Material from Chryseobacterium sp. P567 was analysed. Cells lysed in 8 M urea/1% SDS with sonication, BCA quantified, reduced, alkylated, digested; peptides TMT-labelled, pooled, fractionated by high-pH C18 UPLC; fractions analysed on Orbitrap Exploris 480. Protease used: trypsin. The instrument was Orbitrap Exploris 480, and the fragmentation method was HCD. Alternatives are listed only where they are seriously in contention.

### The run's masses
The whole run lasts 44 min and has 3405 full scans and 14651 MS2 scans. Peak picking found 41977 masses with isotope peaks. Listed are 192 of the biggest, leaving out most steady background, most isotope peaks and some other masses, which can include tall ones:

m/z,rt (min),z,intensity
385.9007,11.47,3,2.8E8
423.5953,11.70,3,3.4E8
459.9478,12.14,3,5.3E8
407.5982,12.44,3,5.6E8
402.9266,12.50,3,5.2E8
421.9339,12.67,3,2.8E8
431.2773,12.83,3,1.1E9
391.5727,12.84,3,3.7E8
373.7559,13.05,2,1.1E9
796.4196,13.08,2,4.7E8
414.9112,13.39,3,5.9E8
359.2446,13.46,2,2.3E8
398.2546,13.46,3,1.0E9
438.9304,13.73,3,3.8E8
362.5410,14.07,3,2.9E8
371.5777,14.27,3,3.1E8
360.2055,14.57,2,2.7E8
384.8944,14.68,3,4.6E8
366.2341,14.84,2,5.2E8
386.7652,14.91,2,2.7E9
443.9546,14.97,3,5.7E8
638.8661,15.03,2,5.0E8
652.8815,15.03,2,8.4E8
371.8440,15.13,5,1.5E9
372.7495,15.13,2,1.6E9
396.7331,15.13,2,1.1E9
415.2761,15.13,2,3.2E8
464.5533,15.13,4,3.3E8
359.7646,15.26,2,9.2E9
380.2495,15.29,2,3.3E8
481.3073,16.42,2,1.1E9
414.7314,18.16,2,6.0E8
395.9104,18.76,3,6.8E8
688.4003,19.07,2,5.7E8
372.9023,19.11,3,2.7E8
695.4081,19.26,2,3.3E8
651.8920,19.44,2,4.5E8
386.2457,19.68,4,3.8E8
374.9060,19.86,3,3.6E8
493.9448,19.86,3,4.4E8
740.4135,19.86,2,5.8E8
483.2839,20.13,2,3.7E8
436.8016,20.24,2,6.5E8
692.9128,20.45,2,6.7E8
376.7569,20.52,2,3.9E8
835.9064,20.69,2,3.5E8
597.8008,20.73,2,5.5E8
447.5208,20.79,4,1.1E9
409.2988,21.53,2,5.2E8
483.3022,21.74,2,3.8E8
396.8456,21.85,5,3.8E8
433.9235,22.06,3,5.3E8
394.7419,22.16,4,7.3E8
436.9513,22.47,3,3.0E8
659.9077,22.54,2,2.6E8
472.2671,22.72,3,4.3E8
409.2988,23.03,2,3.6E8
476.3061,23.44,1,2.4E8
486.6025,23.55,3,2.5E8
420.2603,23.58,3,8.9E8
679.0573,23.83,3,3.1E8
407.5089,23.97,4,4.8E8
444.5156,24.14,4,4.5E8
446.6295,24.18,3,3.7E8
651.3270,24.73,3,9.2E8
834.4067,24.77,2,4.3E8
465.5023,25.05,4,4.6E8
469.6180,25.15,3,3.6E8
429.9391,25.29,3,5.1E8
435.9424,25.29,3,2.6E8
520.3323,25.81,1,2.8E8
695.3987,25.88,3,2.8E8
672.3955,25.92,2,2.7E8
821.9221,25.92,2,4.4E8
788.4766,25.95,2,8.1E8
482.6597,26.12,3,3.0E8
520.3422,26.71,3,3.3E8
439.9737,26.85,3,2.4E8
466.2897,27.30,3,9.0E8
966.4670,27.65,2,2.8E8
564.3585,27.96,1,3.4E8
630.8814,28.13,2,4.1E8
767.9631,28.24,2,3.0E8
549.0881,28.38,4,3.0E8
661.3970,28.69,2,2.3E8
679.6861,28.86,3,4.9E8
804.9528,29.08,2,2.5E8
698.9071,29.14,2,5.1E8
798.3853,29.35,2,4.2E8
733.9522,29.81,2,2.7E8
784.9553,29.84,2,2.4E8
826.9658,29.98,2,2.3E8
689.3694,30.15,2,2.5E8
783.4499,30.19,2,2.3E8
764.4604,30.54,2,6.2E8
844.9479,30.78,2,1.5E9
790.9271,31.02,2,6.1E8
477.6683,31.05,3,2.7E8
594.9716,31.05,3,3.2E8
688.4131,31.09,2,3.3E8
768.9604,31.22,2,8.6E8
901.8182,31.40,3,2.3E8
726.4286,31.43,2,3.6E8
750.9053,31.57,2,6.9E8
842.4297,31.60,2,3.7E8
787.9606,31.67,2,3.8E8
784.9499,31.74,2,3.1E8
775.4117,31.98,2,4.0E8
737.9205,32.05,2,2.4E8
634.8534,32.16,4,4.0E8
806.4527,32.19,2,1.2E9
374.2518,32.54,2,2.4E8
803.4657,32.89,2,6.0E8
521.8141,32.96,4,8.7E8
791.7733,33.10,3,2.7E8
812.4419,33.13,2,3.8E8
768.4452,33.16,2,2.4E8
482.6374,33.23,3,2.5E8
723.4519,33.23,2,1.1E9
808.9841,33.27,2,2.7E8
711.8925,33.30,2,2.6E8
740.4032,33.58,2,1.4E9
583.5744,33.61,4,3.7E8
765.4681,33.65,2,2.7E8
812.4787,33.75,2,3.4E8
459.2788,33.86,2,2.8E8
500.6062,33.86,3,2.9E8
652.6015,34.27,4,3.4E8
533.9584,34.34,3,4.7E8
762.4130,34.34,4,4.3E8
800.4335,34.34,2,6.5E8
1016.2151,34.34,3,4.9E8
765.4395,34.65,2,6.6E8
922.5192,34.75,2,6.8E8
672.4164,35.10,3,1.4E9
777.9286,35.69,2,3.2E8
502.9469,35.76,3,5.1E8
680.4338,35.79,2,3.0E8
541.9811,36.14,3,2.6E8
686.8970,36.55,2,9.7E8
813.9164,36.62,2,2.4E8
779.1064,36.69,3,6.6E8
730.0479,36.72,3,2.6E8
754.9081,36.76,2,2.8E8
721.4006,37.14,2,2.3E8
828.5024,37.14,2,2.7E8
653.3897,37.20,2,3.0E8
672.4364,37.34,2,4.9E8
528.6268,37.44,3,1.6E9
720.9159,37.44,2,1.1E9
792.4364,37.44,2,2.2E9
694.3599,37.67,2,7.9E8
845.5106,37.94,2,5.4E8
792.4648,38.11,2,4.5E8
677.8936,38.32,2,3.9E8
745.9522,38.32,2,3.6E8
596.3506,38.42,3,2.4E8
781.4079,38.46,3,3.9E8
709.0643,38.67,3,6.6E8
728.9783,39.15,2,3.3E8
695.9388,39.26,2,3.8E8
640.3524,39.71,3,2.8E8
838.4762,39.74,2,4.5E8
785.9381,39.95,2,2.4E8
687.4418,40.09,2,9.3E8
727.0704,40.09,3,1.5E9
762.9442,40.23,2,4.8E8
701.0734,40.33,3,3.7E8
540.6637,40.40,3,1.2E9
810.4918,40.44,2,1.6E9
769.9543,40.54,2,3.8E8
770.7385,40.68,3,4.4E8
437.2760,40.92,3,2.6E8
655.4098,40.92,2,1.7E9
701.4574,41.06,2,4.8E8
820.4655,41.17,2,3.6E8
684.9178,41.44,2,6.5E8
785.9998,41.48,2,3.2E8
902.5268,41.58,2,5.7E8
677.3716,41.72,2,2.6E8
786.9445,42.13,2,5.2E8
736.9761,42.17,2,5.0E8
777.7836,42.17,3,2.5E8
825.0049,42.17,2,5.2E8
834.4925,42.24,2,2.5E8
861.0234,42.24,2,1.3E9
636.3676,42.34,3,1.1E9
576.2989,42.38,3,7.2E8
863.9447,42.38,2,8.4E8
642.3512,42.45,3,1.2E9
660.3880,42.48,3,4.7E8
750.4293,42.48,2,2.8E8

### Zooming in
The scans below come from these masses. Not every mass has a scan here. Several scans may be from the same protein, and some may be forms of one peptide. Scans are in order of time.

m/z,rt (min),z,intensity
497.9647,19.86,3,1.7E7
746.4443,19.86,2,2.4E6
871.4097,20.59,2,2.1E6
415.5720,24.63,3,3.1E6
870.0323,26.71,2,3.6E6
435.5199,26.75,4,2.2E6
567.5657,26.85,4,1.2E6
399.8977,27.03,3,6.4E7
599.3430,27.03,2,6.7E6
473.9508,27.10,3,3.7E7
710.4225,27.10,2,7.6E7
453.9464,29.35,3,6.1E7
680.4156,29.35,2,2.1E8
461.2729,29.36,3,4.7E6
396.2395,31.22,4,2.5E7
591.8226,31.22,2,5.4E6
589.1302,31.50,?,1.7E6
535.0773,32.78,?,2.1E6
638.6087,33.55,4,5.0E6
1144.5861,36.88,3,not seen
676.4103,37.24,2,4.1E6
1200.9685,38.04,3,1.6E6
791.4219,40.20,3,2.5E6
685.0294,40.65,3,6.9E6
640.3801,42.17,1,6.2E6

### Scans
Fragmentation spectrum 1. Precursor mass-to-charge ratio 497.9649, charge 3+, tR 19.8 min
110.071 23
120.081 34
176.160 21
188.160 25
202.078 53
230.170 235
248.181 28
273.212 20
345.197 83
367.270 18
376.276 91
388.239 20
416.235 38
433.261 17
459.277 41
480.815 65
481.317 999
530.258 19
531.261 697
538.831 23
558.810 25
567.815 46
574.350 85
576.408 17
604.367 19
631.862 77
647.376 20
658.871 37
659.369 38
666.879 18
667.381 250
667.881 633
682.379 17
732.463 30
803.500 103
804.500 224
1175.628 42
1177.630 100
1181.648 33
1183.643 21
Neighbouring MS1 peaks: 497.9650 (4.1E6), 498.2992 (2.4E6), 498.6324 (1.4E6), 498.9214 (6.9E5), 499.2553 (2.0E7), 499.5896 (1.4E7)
Assignments: {"481.317": "y4^2", "531.261": "b3", "230.170": "intact tag", "376.276": "y1", "574.350": "y6^2", "345.197": "b1", "416.235": "b2", "558.810": "b6^2", "538.831": "y5^2", "388.239": "a2", "367.270": "y2^2"}
Proposed peptides:
1. [+229.1629]-DADPMK[+229.1629]K[+229.1629], 99%
Protein: Membrane protein insertase YidC (yidC, A0A411DKB3, Chryseobacterium indologenes)

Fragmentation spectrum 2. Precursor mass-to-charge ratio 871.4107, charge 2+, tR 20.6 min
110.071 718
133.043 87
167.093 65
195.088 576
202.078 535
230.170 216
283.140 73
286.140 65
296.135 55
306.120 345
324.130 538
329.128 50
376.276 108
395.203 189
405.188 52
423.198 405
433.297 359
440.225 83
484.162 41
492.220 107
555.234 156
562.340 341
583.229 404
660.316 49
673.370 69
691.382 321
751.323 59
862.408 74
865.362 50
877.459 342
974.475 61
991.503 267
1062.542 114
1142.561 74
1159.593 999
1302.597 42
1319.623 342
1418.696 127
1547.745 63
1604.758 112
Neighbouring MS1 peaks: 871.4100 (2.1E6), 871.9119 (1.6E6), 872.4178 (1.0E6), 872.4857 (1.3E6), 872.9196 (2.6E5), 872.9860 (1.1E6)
Assignments: {"1159.593": "y8", "110.071": "immonium H", "195.088": "b2", "324.130": "b3", "423.198": "b4", "583.229": "b5", "433.297": "y2", "306.120": "b3-18", "1319.623": "y9", "877.459": "y5", "562.340": "y3", "691.382": "y4", "991.503": "y6", "230.170": "intact tag", "395.203": "a4", "555.234": "a5", "1418.696": "y10", "1062.542": "y7", "1604.758": "y12", "376.276": "y1", "133.043": "immonium C(cam)", "862.408": "precursor-18^2", "1142.561": "y8-17", "283.140": "PAN internal", "673.370": "y4-18", "167.093": "a2", "286.140": "GEV internal", "1547.745": "y11", "974.475": "y6-17", "751.323": "b7", "296.135": "a3", "405.188": "b4-18", "865.362": "b8", "329.128": "C[+57.0215]PA internal", "660.316": "y9^2", "1302.597": "y9-17"}
Proposed peptides:
1. HGEVC[+57.0215]PANWEEGK[+229.1629], 99%
Protein: Thioredoxin peroxidase (EG352_01650, A0A1Z3VZB8, Chryseobacterium indologenes)

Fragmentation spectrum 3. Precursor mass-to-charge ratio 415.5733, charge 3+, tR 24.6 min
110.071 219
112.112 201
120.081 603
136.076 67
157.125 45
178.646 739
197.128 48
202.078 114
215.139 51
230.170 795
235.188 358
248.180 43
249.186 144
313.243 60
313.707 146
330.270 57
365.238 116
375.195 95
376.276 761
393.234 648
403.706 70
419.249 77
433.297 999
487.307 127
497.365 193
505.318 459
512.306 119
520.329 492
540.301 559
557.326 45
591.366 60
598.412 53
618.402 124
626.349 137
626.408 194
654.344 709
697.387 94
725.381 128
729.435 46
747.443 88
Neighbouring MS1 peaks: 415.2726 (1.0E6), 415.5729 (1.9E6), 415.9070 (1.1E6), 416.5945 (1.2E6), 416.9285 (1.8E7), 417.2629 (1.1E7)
Assignments: {"433.297": "y2", "230.170": "intact tag", "376.276": "y1", "654.344": "b3", "393.234": "b1", "120.081": "immonium F", "540.301": "b2", "520.329": "y3", "626.349": "a3", "725.381": "b4", "512.306": "a2", "365.238": "a1", "697.387": "a4", "136.076": "immonium Y", "591.366": "y4"}
Proposed peptides:
1. [+229.1629]-YFNASGK[+229.1629], 99%
Protein: UDP-N-acetylmuramate--L-alanine ligase (murC, A0A411DSA8, Chryseobacterium indologenes)

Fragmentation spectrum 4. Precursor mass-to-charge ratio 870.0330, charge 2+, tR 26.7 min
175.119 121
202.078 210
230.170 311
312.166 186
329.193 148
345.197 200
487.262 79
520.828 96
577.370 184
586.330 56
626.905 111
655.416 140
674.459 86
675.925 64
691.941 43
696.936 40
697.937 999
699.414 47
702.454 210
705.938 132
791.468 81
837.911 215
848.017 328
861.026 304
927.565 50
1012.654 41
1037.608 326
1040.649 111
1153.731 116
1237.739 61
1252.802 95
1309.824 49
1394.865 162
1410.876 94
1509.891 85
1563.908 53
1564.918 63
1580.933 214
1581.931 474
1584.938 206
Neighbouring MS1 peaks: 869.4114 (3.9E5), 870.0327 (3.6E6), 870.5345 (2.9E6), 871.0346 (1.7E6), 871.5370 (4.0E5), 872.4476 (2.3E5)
Assignments: {"697.937": "y11^2", "1037.608": "y10", "230.170": "intact tag", "861.026": "precursor-18^2", "702.454": "b2", "345.197": "b1", "312.166": "y3-17", "577.370": "b6^2", "1394.865": "y11", "329.193": "y3", "655.416": "b8^2", "705.938": "b9^2", "175.119": "y1", "1153.731": "b6", "626.905": "b7^2", "1040.649": "b5", "1252.802": "b7", "1410.876": "b9", "674.459": "a2", "487.262": "y5", "586.330": "y6", "927.565": "b4", "1309.824": "b8", "699.414": "y7", "1012.654": "a5", "696.936": "b9-18^2"}
Proposed peptides:
1. [+229.1629]-DK[+229.1629]PQIIVGTPGR, 99%
Protein: DEAD/DEAH box helicase (EU348_16960, A0A411DR08, Chryseobacterium indologenes)

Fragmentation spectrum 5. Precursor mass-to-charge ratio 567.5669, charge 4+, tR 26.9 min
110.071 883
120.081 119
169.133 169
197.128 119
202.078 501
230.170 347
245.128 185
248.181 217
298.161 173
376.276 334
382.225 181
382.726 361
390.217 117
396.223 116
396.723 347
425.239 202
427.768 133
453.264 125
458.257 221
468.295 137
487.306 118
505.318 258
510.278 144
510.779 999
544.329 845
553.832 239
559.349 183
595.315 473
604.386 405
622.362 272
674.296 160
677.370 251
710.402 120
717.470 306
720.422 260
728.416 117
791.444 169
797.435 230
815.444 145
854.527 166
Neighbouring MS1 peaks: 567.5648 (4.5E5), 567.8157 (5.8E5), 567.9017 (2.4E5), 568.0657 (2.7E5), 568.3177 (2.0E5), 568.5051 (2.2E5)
Assignments: {"110.071": "immonium H", "544.329": "b4", "604.386": "y3", "230.170": "intact tag", "376.276": "y1", "717.470": "y4", "505.318": "y2", "677.370": "y10^2", "797.435": "b7-18", "854.527": "y5", "815.444": "b7", "427.768": "y5^2", "710.402": "b6-18", "487.306": "b3", "728.416": "b6"}
Proposed peptides:
1. [+229.1629]-LSGGPSSVNAENAHLVEK[+229.1629], 99%
Protein: GMP synthase [glutamine-hydrolyzing] (guaA, A0A1Z3VYQ0, Chryseobacterium indologenes)

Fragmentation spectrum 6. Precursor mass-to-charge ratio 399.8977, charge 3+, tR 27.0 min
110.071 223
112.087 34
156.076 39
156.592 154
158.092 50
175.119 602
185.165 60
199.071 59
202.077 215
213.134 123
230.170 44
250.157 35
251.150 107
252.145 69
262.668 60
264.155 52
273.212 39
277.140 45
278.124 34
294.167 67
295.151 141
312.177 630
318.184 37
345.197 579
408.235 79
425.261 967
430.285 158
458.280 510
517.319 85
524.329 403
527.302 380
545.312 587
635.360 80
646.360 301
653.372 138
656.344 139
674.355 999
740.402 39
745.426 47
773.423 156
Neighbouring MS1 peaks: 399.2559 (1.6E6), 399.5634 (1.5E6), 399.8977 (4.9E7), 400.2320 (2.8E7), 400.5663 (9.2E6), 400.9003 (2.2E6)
Assignments: {"674.355": "b4", "425.261": "y3", "312.177": "y2", "175.119": "y1", "545.312": "b3", "345.197": "b1", "458.280": "b2", "524.329": "y4", "527.302": "b3-18", "646.360": "a4", "110.071": "immonium H", "430.285": "a2", "773.423": "b5", "156.592": "y2^2", "295.151": "y2-17", "656.344": "b4-18", "653.372": "y5", "213.134": "y3^2", "251.150": "LH internal", "517.319": "a3", "635.360": "y5-18", "408.235": "y3-17", "294.167": "y2-18", "262.668": "y4^2", "158.092": "y1-17", "745.426": "a5", "230.170": "intact tag", "740.402": "y6", "318.184": "y5-18^2", "112.087": "immonium R-17"}
Proposed peptides:
1. [+229.1629]-DLSEVLHR, 99%
Protein: Uridine kinase (EG352_04290, A0A1Z3W123, Chryseobacterium indologenes)

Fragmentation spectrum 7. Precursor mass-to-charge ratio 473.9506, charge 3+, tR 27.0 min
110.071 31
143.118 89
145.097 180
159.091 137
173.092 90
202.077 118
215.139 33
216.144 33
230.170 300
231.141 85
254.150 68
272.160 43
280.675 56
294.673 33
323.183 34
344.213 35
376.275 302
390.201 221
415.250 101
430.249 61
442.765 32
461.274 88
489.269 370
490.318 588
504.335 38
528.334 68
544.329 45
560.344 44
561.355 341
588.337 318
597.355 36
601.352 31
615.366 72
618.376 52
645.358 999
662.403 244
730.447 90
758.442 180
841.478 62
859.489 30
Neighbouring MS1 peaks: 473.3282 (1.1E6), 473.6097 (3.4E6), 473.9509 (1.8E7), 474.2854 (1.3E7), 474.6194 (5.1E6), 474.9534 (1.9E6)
Assignments: {"645.358": "b4", "490.318": "y2", "489.269": "b2", "561.355": "y3", "588.337": "b3", "376.275": "y1", "230.170": "intact tag", "662.403": "y4", "390.201": "b1", "758.442": "b5", "145.097": "TA-28 internal", "730.447": "a5", "173.092": "TA internal", "461.274": "a2", "254.150": "GIT-18 internal", "841.478": "b6-18", "544.329": "y3-17", "560.344": "a3", "272.160": "GIT internal", "215.139": "IT internal", "859.489": "b6"}
Proposed peptides:
1. [+229.1629]-C[+57.0215]VVGITANK[+229.1629], 99%
Protein: Aspartate ammonia-lyase (aspA, A0A411DQZ0, Chryseobacterium indologenes)

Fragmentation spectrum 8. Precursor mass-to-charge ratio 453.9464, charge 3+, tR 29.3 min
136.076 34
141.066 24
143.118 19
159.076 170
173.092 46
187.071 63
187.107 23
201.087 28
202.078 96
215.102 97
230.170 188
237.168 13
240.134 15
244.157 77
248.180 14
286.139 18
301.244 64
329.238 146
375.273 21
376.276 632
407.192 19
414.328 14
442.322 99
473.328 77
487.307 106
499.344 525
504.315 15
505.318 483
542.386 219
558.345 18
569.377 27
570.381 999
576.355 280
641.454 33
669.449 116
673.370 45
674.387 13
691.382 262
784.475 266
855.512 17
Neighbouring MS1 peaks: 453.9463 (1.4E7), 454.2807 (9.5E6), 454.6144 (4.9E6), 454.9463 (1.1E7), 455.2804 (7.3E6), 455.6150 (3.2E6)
Assignments: {"570.381": "b4", "376.276": "y1", "499.344": "b3", "505.318": "y2", "576.355": "y3", "784.475": "b6", "691.382": "y4", "542.386": "a4", "230.170": "intact tag", "159.076": "DA-28 internal", "329.238": "b1", "669.449": "b5", "487.307": "y2-18", "442.322": "b2", "215.102": "VD internal", "244.157": "y2-18^2", "301.244": "a1", "187.071": "DA internal", "173.092": "AE-28 internal", "673.370": "y4-18", "641.454": "a5", "201.087": "AE internal", "187.107": "VD-28 internal", "286.139": "AVD internal", "558.345": "y3-18", "855.512": "b7", "414.328": "a2"}
Proposed peptides:
1. [+229.1629]-VLGAVDAEK[+229.1629], 99%
Protein: GMP synthase [glutamine-hydrolyzing] (guaA, A0A1Z3VYQ0, Chryseobacterium indologenes)

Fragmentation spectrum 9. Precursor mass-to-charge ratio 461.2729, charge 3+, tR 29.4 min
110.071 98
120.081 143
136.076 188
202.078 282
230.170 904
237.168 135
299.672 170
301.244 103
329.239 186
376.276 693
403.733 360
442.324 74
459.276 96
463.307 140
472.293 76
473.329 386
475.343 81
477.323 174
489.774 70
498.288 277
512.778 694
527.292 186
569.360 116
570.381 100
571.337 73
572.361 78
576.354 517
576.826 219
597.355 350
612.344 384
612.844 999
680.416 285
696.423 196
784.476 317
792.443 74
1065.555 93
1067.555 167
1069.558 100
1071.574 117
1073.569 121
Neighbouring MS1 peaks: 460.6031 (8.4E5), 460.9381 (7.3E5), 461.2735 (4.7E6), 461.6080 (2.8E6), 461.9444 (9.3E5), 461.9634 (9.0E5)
Against scan 8, this peptide measures about 21.98 Da heavier. Shared peaks include that scan's b1, b2, b4, y1 and y3.
Assignments: {"230.170": "intact tag", "376.276": "y1", "576.354": "y3", "527.292": "y8^2", "329.239": "b1", "301.244": "a1", "570.381": "b4", "442.324": "b2"}
Proposed peptides:
1. [+229.1629]-VLGAVDAEK[+229.1629] + a sodium ion in place of a proton (+21.982 Da) (site open), 90%
Protein: GMP synthase [glutamine-hydrolyzing] (guaA, A0A1Z3VYQ0, Chryseobacterium indologenes)

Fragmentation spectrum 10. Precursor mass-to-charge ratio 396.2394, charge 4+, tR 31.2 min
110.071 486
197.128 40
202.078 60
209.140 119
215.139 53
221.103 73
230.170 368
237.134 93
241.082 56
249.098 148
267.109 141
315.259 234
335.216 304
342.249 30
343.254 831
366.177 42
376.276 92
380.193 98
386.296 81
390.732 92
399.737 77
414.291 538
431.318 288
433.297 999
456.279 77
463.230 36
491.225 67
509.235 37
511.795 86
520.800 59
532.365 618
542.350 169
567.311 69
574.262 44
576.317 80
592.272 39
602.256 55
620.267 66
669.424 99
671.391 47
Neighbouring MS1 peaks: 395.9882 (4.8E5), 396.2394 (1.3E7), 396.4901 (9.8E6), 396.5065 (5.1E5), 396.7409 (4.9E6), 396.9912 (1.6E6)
Assignments: {"433.297": "y2", "343.254": "b1", "532.365": "y3", "414.291": "b2", "110.071": "immonium H", "230.170": "intact tag", "335.216": "y4^2", "315.259": "a1", "542.350": "b3", "249.098": "EH-18 internal", "267.109": "EH internal", "209.140": "HV-28 internal", "669.424": "y4", "380.193": "LEH internal", "237.134": "HV internal", "390.732": "y5-18^2", "376.276": "y1", "511.795": "y7-18^2", "386.296": "a2", "576.317": "y8-17^2", "399.737": "y5^2", "456.279": "y6^2", "520.800": "y7^2", "671.391": "b4", "366.177": "EHV internal", "509.235": "ELEH internal"}
Proposed peptides:
1. [+229.1629]-LAQELEHVGK[+229.1629], 99%
Protein: Translation initiation factor IF-3 (infC, A0A1Z3W0L9, Chryseobacterium indologenes)

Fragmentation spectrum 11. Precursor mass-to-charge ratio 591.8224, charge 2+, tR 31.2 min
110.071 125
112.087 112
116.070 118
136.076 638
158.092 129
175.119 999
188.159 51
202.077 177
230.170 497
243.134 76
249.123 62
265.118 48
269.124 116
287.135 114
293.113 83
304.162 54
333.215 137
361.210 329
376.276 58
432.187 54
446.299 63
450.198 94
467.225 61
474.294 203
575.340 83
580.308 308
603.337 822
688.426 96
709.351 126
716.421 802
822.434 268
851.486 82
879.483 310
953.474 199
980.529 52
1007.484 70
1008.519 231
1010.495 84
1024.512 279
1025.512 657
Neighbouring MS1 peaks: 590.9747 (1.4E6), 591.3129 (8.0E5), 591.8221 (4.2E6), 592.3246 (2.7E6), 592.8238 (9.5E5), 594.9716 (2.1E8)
Assignments: {"175.119": "y1", "603.337": "b3", "716.421": "b4", "136.076": "immonium Y", "230.170": "intact tag", "361.210": "b1", "879.483": "b5", "580.308": "y4", "822.434": "y6", "1008.519": "b6", "474.294": "b2", "333.215": "a1", "158.092": "y1-17", "709.351": "y5", "287.135": "y2-17", "112.087": "immonium R-17", "688.426": "a4", "450.198": "y3-17", "293.113": "YE internal", "575.340": "a3", "851.486": "a5", "243.134": "IE internal", "446.299": "a2", "467.225": "y3", "304.162": "y2", "980.529": "a6", "265.118": "YE-28 internal"}
Proposed peptides:
1. [+229.1629]-MIELYER, 99%
Protein: XRE family transcriptional regulator (EU348_21445, A0A411DTH1, Chryseobacterium indologenes)

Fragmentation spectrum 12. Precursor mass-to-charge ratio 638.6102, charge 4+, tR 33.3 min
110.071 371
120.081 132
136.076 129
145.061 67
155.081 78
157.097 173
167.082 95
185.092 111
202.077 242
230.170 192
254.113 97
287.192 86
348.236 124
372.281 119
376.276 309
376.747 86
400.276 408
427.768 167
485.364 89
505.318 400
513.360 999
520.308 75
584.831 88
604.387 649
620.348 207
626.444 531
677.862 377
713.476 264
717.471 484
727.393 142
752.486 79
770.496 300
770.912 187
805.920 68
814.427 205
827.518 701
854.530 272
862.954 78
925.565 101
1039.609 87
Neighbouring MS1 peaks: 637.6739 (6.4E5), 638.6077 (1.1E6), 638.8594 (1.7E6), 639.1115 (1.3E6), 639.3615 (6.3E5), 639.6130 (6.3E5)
Relative to scan 5, this peptide measures about 284.17 Da heavier. The peaks in common include scan 5's y1, y2, y3, y4, y5 and y5^2.
Assignments: {"513.360": "b3", "827.518": "b7", "604.387": "y3", "626.444": "b4", "717.471": "y4", "400.276": "b2", "505.318": "y2", "677.862": "y10^2", "110.071": "immonium H", "376.276": "y1", "770.496": "b6", "854.530": "y5", "713.476": "b5", "620.348": "y9^2", "814.427": "y13^2", "230.170": "intact tag", "770.912": "y12^2", "157.097": "PS-28 internal", "427.768": "y5^2", "727.393": "y11^2", "372.281": "a2", "185.092": "PS internal", "925.565": "y6", "167.082": "PS-18 internal", "485.364": "a3", "584.831": "y8^2", "1039.609": "y7", "287.192": "b1", "752.486": "b6-18", "155.081": "GP internal", "862.954": "y14^2", "520.308": "y7^2", "805.920": "y13-17^2", "145.061": "SG internal"}
Proposed peptides:
1. [+229.1629]-GIILSGGPSSVN[+0.9840]AENAHLVEK[+229.1629], 99%
Protein: GMP synthase [glutamine-hydrolyzing] (guaA, A0A1Z3VYQ0, Chryseobacterium indologenes)

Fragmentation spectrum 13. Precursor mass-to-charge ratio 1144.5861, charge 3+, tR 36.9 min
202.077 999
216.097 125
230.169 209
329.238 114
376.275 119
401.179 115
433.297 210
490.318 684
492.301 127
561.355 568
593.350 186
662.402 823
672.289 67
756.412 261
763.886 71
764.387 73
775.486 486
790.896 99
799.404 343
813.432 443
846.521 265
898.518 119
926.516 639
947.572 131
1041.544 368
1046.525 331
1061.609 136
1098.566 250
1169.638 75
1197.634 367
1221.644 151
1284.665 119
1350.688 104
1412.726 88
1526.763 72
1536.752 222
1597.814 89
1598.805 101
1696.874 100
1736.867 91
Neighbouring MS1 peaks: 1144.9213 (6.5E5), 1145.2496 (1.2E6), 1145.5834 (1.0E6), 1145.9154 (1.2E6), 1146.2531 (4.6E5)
Assignments: {"662.402": "y5", "490.318": "y3", "926.516": "b6", "561.355": "y4", "775.486": "y6", "813.432": "b5", "846.521": "y7", "756.412": "b4", "1536.752": "y13", "433.297": "y2", "230.169": "intact tag", "593.350": "b3", "1221.644": "y10", "1061.609": "y9", "947.572": "y8", "492.301": "b2", "216.097": "SQ internal", "376.275": "y1", "898.518": "a6", "401.179": "SQNA internal", "329.238": "b1", "1350.688": "y11", "1736.867": "y15"}
Proposed peptides:
1. [+229.1629]-VYTYGINGVSQNAVSLGEEC[+57.0215]NTALTAGGK[+229.1629], 99%
Protein: T9SS type A sorting domain-containing protein (EU348_14810, A0A411DPX4, Chryseobacterium indologenes)

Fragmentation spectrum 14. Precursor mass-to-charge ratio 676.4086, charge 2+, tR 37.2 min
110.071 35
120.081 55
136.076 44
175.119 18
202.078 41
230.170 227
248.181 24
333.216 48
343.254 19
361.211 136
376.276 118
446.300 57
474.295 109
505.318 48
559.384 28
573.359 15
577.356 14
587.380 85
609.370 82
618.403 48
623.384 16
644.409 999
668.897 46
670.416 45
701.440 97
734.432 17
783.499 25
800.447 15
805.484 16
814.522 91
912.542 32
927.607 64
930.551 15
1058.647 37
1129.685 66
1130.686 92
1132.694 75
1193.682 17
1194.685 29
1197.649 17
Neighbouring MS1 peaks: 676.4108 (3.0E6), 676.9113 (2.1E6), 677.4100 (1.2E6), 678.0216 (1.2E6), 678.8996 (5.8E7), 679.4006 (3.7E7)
Assignments: {"644.409": "precursor-64^2", "230.170": "intact tag", "361.211": "b1", "376.276": "y1", "474.295": "b2", "701.440": "y4-64", "814.522": "y5-64", "587.380": "b3", "927.607": "y6-64", "446.300": "a2", "618.403": "y3", "505.318": "y2", "333.216": "a1", "670.416": "b4-64", "912.542": "b6-64", "559.384": "a3", "783.499": "b5-64"}
Proposed peptides:
1. [+229.1629]-MILM[+15.9949]LEK[+229.1629], 99%
Protein: Histidine ammonia-lyase (hutH, A0A411DPB9, Chryseobacterium indologenes)

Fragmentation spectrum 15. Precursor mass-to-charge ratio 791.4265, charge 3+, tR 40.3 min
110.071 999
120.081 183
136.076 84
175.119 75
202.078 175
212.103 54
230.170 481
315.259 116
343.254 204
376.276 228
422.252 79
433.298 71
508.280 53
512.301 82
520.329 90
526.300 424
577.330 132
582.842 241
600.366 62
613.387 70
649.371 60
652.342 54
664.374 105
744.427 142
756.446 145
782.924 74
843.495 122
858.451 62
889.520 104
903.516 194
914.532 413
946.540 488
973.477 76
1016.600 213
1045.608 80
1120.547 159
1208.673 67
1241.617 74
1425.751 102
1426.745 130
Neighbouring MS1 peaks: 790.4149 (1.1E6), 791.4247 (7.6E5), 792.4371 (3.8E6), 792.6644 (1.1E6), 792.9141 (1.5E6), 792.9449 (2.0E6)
Assignments: {"110.071": "immonium H", "230.170": "intact tag", "376.276": "y1", "1016.600": "b7", "343.254": "b1", "903.516": "b6", "120.081": "immonium F", "1120.547": "y7", "756.446": "b5", "577.330": "b8^2", "315.259": "a1", "973.477": "y6", "600.366": "y3", "858.451": "y5"}
Proposed peptides:
1. [+229.1629]-IIGNEFIHVFDEESHK[+229.1629], 99%
Protein: GMP synthase [glutamine-hydrolyzing] (guaA, A0A1Z3VYQ0, Chryseobacterium indologenes)

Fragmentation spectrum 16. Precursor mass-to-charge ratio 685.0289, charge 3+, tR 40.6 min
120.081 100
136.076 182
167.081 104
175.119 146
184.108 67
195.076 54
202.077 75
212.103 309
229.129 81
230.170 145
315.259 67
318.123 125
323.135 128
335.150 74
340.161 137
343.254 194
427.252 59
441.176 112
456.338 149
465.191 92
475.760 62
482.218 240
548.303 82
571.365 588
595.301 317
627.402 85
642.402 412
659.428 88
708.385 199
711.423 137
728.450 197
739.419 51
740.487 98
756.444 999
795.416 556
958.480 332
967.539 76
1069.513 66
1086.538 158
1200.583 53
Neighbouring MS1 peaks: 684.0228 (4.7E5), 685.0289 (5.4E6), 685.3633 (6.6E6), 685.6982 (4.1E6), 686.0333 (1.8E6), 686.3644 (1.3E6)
Assignments: {"756.444": "b5", "571.365": "b3", "795.416": "y6", "642.402": "b4", "958.480": "y7", "595.301": "y4", "212.103": "NP internal", "482.218": "y3", "708.385": "y5", "728.450": "a5", "343.254": "b1", "136.076": "immonium Y", "1086.538": "y8", "456.338": "b2", "175.119": "y1", "230.170": "intact tag", "340.161": "PNQ internal", "318.123": "y2-17", "120.081": "immonium F", "465.191": "y3-17", "967.539": "b7", "335.150": "y2", "184.108": "NP-28 internal", "315.259": "a1", "1069.513": "y8-17", "1200.583": "y9", "739.419": "b5-17"}
Proposed peptides:
1. [+229.1629]-LIDANPNQYSIIFC[+57.0215]R, 99%
Protein: DEAD/DEAH box helicase (EU348_16960, A0A411DR08, Chryseobacterium indologenes)

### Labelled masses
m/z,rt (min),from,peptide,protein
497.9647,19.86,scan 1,[+229.1629]-DADPMK[+229.1629]K[+229.1629],yidC
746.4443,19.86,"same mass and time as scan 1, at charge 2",[+229.1629]-DADPMK[+229.1629]K[+229.1629],yidC
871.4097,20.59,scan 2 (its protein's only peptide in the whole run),HGEVC[+57.0215]PANWEEGK[+229.1629],Thioredoxin peroxidase (A0A1Z3VZB8) (rests on one peptide)
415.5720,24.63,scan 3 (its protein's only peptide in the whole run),[+229.1629]-YFNASGK[+229.1629],murC (rests on one peptide)
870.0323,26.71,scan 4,[+229.1629]-DK[+229.1629]PQIIVGTPGR,DEAD/DEAH box helicase (A0A411DR08)
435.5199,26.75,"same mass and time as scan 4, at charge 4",[+229.1629]-DK[+229.1629]PQIIVGTPGR,DEAD/DEAH box helicase (A0A411DR08)
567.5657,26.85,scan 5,[+229.1629]-LSGGPSSVNAENAHLVEK[+229.1629],guaA
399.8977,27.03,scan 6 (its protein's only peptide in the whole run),[+229.1629]-DLSEVLHR,Uridine kinase (A0A1Z3W123) (rests on one peptide)
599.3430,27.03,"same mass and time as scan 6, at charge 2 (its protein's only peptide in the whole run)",[+229.1629]-DLSEVLHR,Uridine kinase (A0A1Z3W123) (rests on one peptide)
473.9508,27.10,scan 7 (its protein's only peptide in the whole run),[+229.1629]-C[+57.0215]VVGITANK[+229.1629],aspA (rests on one peptide)
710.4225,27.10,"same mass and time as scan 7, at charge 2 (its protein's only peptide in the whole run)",[+229.1629]-C[+57.0215]VVGITANK[+229.1629],aspA (rests on one peptide)
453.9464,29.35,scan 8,[+229.1629]-VLGAVDAEK[+229.1629],guaA
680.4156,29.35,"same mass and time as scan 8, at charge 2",[+229.1629]-VLGAVDAEK[+229.1629],guaA
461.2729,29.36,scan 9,[+229.1629]-VLGAVDAEK[+229.1629] with a sodium ion in place of a proton (+21.982 Da) (unlocalised),guaA
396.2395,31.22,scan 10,[+229.1629]-LAQELEHVGK[+229.1629],infC
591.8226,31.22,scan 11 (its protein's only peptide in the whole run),[+229.1629]-MIELYER,XRE family transcriptional regulator (A0A411DTH1) (rests on one peptide)
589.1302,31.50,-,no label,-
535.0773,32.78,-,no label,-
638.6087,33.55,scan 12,[+229.1629]-GIILSGGPSSVN[+0.9840]AENAHLVEK[+229.1629],guaA
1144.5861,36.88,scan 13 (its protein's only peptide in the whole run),[+229.1629]-VYTYGINGVSQNAVSLGEEC[+57.0215]NTALTAGGK[+229.1629],T9SS type A sorting domain-containing protein (A0A411DPX4) (rests on one peptide)
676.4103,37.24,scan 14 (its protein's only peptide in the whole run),[+229.1629]-MILM[+15.9949]LEK[+229.1629],hutH (rests on one peptide)
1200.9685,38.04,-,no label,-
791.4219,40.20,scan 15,[+229.1629]-IIGNEFIHVFDEESHK[+229.1629],guaA
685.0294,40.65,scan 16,[+229.1629]-LIDANPNQYSIIFC[+57.0215]R,DEAD/DEAH box helicase (A0A411DR08)
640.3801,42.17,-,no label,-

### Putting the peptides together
- Scans 4 and 16: 2 peptides of DEAD/DEAH box helicase (EU348_16960, A0A411DR08, Chryseobacterium indologenes). These scans cover residues 121-132 and 236-250 of its 565 residues.
- Scans 5, 8, 9, 12 and 15: 4 peptides of GMP synthase [glutamine-hydrolyzing] (guaA, A0A1Z3VYQ0, Chryseobacterium indologenes). These scans cover residues 48-68, 295-310 and 396-404 of its 509 residues.